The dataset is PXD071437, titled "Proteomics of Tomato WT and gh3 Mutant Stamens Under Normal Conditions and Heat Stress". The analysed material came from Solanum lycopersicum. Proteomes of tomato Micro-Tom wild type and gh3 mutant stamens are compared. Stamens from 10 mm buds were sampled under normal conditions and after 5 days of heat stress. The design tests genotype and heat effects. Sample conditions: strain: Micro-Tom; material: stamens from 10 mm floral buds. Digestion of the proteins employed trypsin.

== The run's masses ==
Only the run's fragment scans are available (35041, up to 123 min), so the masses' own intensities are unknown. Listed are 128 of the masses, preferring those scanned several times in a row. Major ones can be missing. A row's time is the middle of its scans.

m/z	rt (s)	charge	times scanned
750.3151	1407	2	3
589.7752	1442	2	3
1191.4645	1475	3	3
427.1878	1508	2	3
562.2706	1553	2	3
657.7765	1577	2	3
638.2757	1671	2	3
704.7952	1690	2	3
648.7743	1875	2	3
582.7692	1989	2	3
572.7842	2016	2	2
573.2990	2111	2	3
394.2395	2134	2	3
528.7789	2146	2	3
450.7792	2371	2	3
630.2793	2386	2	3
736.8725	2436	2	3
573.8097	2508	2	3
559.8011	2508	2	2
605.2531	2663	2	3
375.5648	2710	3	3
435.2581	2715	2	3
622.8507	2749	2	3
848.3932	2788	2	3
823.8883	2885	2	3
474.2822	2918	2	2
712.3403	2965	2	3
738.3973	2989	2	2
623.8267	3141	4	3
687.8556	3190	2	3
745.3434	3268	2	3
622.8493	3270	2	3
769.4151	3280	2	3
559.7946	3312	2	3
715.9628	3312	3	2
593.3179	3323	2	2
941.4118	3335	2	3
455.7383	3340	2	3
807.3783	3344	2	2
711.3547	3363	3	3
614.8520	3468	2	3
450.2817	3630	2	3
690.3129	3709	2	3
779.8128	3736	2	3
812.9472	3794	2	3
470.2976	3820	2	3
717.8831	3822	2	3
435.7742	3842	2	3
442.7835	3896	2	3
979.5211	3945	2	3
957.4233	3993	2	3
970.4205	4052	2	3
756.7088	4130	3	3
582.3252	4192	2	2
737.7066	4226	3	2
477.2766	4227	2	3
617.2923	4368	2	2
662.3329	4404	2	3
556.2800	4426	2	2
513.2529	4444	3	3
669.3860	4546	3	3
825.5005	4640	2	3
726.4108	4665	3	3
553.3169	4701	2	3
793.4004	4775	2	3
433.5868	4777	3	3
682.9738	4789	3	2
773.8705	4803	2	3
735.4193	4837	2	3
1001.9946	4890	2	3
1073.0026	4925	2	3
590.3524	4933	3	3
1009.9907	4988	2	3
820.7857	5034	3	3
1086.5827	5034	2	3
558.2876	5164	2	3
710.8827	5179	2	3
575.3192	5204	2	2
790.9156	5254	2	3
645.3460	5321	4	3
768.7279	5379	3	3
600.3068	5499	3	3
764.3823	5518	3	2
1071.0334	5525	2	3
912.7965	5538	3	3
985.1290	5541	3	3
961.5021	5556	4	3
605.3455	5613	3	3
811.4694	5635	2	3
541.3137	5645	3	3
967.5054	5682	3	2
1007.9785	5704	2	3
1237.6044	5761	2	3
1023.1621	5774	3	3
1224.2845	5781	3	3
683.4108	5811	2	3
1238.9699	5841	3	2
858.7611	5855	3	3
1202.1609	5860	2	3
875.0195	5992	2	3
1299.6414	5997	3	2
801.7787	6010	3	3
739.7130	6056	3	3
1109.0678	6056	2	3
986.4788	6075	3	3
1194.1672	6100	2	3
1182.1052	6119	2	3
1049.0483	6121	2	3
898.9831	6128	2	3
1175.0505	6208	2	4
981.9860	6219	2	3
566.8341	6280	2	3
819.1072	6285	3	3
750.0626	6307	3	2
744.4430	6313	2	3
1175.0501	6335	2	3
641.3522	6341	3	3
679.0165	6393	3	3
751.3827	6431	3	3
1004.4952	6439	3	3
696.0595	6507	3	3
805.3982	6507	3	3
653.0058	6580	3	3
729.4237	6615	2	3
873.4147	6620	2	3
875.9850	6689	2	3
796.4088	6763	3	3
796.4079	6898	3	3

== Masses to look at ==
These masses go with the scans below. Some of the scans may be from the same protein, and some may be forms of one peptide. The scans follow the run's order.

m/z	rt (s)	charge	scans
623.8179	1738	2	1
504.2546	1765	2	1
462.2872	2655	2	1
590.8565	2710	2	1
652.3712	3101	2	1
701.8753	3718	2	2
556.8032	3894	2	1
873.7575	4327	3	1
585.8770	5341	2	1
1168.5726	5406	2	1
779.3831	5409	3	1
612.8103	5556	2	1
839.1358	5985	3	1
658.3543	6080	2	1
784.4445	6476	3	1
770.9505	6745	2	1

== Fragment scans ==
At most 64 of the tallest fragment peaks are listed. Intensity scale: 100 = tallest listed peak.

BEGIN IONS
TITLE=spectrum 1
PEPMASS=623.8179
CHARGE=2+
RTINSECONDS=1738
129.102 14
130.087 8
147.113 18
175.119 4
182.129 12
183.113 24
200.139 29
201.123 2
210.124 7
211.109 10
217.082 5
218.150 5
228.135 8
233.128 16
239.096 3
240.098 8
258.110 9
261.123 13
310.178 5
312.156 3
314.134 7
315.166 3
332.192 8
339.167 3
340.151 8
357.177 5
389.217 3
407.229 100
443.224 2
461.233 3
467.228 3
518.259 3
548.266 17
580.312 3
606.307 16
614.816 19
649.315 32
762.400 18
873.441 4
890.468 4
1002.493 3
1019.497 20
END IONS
Ion assignments:
129.102  y1-H2O
130.087  y1-NH3
147.113  y1
200.139  a2
201.123  y2-NH3
210.124  b2-H2O
211.109  b2-NH3
217.082  int(SE)
218.150  y2
228.135  b2
240.098  int(EQ-H2O)
258.110  int(EQ)
315.166  y3-NH3
332.192  y3
339.167  b3-H2O
340.151  b3-NH3
357.177  b3
443.224  y4-H2O
461.233  y4
467.228  b4-H2O
548.266  y5
580.312  b5-H2O
614.816  p-H2O^2+
649.315  y6
762.400  y7
1019.497  y9
Possible peptides:
- QVEQLTSENAK | near certain

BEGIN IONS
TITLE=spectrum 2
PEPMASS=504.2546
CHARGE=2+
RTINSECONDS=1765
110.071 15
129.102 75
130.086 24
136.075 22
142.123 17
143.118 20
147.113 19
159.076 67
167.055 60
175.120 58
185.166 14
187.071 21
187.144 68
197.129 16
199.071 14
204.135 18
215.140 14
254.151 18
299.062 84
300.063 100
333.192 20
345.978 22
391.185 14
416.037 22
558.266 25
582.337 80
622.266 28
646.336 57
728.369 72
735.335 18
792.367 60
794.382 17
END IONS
Ion assignments: nothing assigned
Possible peptides: none found

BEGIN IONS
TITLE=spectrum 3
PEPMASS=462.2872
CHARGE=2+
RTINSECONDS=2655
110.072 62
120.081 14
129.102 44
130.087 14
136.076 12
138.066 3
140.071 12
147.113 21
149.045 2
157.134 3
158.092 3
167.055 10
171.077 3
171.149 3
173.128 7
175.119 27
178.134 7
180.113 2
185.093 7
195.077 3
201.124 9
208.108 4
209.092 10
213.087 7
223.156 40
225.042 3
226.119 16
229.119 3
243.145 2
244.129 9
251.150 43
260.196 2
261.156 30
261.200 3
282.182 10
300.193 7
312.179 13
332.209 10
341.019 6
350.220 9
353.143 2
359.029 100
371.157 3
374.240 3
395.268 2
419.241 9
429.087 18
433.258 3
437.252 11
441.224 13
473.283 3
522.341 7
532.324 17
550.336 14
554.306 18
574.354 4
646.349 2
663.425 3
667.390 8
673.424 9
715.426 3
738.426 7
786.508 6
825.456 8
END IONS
Ion assignments:
110.072  imm. H
129.102  y1-H2O
130.087  y1-NH3
147.113  y1
173.128  int(SL-CO)
201.124  int(SL)
223.156  a2
243.145  y2-H2O
244.129  y2-NH3
251.150  b2
261.156  y2
282.182  int(LVS-H2O)
300.193  int(LVS)
332.209  b6^2+
350.220  b3
374.240  y3
419.241  b4-H2O
437.252  b4
522.341  a5
532.324  b5-H2O
550.336  b5
574.354  y5
663.425  b6
673.424  y6
786.508  y7
Possible peptides:
- HLVSLINK | near certain

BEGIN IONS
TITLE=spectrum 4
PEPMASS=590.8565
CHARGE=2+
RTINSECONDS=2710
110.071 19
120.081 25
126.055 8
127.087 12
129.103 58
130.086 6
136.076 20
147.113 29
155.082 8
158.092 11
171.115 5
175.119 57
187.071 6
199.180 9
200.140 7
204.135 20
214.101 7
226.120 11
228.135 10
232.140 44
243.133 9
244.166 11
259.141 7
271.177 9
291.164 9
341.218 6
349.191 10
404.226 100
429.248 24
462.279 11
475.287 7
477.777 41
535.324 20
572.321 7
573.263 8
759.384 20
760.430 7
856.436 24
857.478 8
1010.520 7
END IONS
Ion assignments:
129.103  y1-H2O
130.086  y1-NH3
147.113  y1
199.180  a2
244.166  y2
341.218  y3
429.248  y8^2+
477.777  y9^2+
535.324  y5
760.430  y7
Possible peptides:
- LLPPPQPPPPK | near certain

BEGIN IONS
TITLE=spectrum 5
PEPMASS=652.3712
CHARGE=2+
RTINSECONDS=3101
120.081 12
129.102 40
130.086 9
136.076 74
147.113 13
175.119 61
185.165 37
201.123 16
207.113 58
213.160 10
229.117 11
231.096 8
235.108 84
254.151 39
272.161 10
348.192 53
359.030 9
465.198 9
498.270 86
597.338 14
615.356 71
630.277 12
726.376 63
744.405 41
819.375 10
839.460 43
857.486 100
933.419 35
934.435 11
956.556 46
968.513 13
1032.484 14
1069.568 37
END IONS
Ion assignments:
136.076  imm. Y
175.119  y1
185.165  int(LV-CO)
207.113  a2
213.160  int(LV)
235.108  b2
348.192  b3
597.338  y5-H2O
615.356  y5
744.405  y6
857.486  y7
956.556  y8
Possible peptides:
- YALVLEPTNKR | near certain
Probably co-isolated: ASLVNDVDDVEK (2+), giving y1 147.113, b3 272.161, y7 819.375, y8 933.419, y9 1032.484

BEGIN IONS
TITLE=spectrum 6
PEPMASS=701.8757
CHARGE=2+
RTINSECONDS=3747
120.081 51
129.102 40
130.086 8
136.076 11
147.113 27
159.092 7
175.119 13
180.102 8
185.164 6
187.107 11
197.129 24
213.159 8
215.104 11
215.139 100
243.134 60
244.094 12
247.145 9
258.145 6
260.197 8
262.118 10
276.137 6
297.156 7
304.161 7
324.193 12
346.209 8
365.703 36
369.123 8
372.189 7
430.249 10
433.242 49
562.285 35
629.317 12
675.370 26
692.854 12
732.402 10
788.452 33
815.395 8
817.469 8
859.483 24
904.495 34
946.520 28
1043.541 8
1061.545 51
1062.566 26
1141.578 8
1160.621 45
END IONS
Ion assignments:
129.102  y1-H2O
130.086  y1-NH3
147.113  y1
185.164  int(IV-CO)
187.107  int(VD-CO)
213.159  int(IV)
215.104  int(VD)
215.139  a2
243.134  b2
258.145  y2-NH3
324.193  b3-H2O
346.209  y3
430.249  y8^2+
433.242  y4
562.285  y5
675.370  y6
788.452  y7
859.483  y8
946.520  y9
1043.541  y10-H2O
1061.545  y10
1160.621  y11
Possible peptides:
- EIVDSALLESAQK | near certain

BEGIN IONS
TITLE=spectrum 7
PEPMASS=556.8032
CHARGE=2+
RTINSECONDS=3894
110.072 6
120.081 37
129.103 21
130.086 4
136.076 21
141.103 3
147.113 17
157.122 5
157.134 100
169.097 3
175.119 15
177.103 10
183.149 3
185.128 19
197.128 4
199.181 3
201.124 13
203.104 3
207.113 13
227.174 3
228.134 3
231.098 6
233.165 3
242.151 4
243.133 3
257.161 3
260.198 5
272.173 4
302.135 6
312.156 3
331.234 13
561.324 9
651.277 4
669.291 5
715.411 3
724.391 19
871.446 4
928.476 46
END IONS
Ion assignments:
120.081  imm. F
129.103  y1-H2O
130.086  y1-NH3
136.076  imm. Y
147.113  y1
157.134  a2
185.128  b2
203.104  int(TE-CO)
231.098  int(TE)
242.151  b3
260.198  y2
302.135  int(TEA)
331.234  y3
561.324  y5
724.391  y6
871.446  y7
928.476  y8
Possible peptides:
- AIGFYTEAIK | near certain

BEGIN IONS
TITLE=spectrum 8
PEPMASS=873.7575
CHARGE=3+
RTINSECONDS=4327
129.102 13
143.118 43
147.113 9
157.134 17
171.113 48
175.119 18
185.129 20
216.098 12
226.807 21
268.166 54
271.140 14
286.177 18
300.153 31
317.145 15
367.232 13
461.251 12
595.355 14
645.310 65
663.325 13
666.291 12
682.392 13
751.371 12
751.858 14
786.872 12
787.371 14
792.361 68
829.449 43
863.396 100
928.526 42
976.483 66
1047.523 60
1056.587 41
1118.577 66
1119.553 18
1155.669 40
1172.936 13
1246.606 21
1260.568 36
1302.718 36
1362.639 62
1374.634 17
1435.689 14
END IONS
Ion assignments: nothing assigned
Possible peptides: not identified

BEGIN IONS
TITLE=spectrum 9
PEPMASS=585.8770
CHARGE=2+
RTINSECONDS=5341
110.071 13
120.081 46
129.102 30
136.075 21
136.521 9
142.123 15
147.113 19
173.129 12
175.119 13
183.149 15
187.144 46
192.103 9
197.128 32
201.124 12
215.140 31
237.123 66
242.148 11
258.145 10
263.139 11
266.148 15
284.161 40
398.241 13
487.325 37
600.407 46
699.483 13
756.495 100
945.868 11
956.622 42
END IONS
Ion assignments: nothing assigned
Possible peptides: unidentified

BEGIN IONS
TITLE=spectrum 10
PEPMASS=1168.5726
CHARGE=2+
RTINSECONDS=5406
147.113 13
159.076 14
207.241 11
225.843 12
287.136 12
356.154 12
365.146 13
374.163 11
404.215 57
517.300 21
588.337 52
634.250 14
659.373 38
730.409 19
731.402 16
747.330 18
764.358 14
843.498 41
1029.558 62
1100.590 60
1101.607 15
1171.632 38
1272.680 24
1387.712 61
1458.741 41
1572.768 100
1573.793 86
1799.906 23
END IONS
Ion assignments:
147.113  y1
159.076  b2
287.136  b3
356.154  b4-H2O
365.146  int(SYN)
374.163  b4
404.215  y4
517.300  y5
588.337  y6
634.250  b6-NH3
659.373  y7
730.409  y8
747.330  b7-NH3
764.358  b7
843.498  y9
1029.558  y11
1100.590  y12
1171.632  y13
1272.680  y14
1387.712  y15
1458.741  y16
1572.768  y17
1799.906  y19
Possible peptides:
- TGQSYNINADTAAGELAAALGAEK | near certain

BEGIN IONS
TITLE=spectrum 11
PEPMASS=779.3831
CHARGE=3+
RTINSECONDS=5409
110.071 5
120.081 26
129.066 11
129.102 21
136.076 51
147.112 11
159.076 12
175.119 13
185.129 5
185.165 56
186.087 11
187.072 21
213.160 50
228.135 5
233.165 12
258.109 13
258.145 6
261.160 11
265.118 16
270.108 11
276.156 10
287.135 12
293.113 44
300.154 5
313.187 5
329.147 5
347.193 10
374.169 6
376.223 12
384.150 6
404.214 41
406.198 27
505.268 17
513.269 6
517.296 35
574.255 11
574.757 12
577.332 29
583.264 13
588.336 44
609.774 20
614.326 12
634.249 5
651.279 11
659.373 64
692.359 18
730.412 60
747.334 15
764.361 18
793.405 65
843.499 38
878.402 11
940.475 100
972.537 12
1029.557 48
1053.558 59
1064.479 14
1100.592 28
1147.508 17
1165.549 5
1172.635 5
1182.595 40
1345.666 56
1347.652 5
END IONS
The same neutral mass as scan 10, at another charge and at about the same time. The peaks in common include scan 10's y4, y5, y6, y7, y8, y9, y11 and y12.
Ion assignments:
129.066  int(AG)
129.102  y1-H2O
136.076  imm. Y
147.112  y1
159.076  b2
185.129  int(LA)
186.087  int(GQ)
187.072  int(AD)
228.135  int(NI)
258.109  int(AGE)
258.145  y2-H2O
270.108  b3-NH3
276.156  y2
287.135  b3
300.154  int(GEL)
313.187  int(AALG)
329.147  int(AAGE)
347.193  y3
374.169  b4
404.214  y4
517.296  y5
588.336  y6
634.249  b6-NH3
651.279  b6
659.373  y7
730.412  y8
747.334  b7-NH3
764.361  b7
843.499  y9
878.402  b8
972.537  y10
1029.557  y11
1100.592  y12
1147.508  b11-H2O
Possible peptides:
- TGQSYNINADTAAGELAAALGAEK | near certain
Probably co-isolated: LVYELFTDTLTSR (2+), giving y1 175.119, b2 213.160, b3 376.223, b4 505.268, y5 577.332, y6 692.359, y7 793.405, y8 940.475, y9 1053.558, y10 1182.595, y11 1345.666

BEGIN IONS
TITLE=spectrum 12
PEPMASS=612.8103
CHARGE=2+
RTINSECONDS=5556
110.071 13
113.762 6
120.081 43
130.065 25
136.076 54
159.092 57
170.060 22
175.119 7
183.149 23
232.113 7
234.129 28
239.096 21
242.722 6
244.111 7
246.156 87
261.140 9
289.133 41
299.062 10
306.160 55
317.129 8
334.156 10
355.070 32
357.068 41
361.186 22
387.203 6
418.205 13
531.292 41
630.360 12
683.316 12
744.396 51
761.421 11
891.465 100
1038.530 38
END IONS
Ion assignments:
120.081  imm. F
159.092  imm. W
175.119  y1
246.156  y2
306.160  a2
334.156  b2
361.186  y3
418.205  y4
531.292  y5
630.360  y6
744.396  y7
891.465  y8
1038.530  y9
Possible peptides:
- WFFNVIGDAR | near certain

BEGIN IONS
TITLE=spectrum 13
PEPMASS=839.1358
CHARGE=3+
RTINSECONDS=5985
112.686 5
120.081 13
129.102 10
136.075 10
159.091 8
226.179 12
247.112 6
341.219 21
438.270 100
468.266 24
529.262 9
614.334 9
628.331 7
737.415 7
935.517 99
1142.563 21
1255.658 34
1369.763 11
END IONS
Ion assignments:
129.102  y1-H2O
341.219  y3
438.270  y4
468.266  y9^2+
628.331  b12^2+
737.415  y7
935.517  y9
1142.563  b11
1255.658  b12
Possible peptides:
- SALNDLLKDDGILVIPTVAEPPPK | very likely

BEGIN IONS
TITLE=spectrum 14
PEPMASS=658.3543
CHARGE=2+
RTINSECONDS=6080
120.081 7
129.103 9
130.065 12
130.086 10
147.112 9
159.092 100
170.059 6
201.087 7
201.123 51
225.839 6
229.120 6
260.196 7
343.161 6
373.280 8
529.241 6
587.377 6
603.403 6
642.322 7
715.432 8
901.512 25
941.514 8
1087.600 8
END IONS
Ion assignments:
129.103  y1-H2O
130.086  y1-NH3
147.112  y1
159.092  imm. W
201.123  a2
229.120  b2
260.196  y2
343.161  int(QDV)
373.280  y3
529.241  int(WQDV)
587.377  y5
715.432  y6
901.512  y7
1087.600  y8
Possible peptides:
- DIWWQDVILK | near certain

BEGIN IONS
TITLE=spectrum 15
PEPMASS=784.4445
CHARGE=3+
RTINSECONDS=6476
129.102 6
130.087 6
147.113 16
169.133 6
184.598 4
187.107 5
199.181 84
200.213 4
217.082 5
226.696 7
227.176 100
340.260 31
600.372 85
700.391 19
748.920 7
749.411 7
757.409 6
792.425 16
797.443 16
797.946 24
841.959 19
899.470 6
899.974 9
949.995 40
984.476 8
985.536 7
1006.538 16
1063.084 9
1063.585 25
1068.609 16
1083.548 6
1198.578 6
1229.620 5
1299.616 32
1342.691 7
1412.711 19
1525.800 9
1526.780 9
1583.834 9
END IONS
Ion assignments:
129.102  y1-H2O
130.087  y1-NH3
147.113  y1
199.181  a2
217.082  int(TD)
227.176  b2
340.260  b3
600.372  y6
792.425  y15^2+
841.959  y16^2+
899.470  y17^2+
899.974  y17^2+ 13C
949.995  y18^2+
985.536  y9
1006.538  y19^2+
1063.084  y20^2+
1083.548  y10-NH3
1229.620  y11
1342.691  y12
1583.834  y15
Possible peptides:
- LLLLTDVAGILEDRNDPGSLVK | near certain

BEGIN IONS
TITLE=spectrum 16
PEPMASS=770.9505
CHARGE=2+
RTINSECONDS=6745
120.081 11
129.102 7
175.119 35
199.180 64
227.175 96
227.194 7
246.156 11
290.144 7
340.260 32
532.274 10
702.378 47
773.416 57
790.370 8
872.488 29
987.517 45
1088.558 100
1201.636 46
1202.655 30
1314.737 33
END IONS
Compared with scan 15, the neutral mass is about 810.43 Da lighter. Shared peaks include scan 15's b2 and b3. Moved by the same mass: scan 15's y12 to 532.274 (y4 here), y15 to 773.416 (y7 here).
Ion assignments:
175.119  y1
199.180  a2
227.175  b2
290.144  y2
340.260  b3
532.274  y4
702.378  y6
773.416  y7
872.488  y8
987.517  y9
1088.558  y10
1201.636  y11
1314.737  y12
Possible peptides:
- LLLLTDVAGILEDR | near certain

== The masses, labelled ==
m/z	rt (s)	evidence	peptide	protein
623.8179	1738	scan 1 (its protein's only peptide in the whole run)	QVEQLTSENAK	Uncharacterized protein (A0A3Q7G146) (rests on one peptide)
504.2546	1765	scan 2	unknown	-
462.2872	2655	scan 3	HLVSLINK	NAGK
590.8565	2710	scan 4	LLPPPQPPPPK	Amidase domain-containing protein (A0A3Q7FSL1)
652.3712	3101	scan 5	YALVLEPTNKR	Amidase domain-containing protein (A0A3Q7FSL1)
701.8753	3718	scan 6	EIVDSALLESAQK	acetate--CoA ligase (A0A3Q7FEL1)
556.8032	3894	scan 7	AIGFYTEAIK	Amidase domain-containing protein (A0A3Q7FSL1)
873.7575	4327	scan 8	unknown	-
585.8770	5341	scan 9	unknown	-
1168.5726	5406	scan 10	TGQSYNINADTAAGELAAALGAEK	NAGK
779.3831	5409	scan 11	TGQSYNINADTAAGELAAALGAEK	NAGK
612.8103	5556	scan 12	WFFNVIGDAR	acetate--CoA ligase (A0A3Q7FEL1)
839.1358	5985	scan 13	SALNDLLKDDGILVIPTVAEPPPK	Amidase domain-containing protein (A0A3Q7FSL1)
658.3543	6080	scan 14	DIWWQDVILK	acetate--CoA ligase (A0A3Q7FEL1)
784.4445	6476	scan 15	LLLLTDVAGILEDRNDPGSLVK	NAGK
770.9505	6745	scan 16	LLLLTDVAGILEDR	NAGK

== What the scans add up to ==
- Scans 3, 10, 11, 15 and 16: 4 peptides of acetylglutamate kinase (NAGK, K4D4H5). These scans cover residues 169-176 and 237-282 of its 347 residues.
- Scans 4, 5, 7 and 13: 4 peptides of Amidase domain-containing protein (A0A3Q7FSL1). These scans cover residues 43-53, 370-393, 502-511 and 576-586 of its 599 residues.
- Scans 6, 12 and 14: 3 peptides of acetate--CoA ligase (A0A3Q7FEL1). These scans cover residues 325-337, 365-374 and 541-550 of its 851 residues.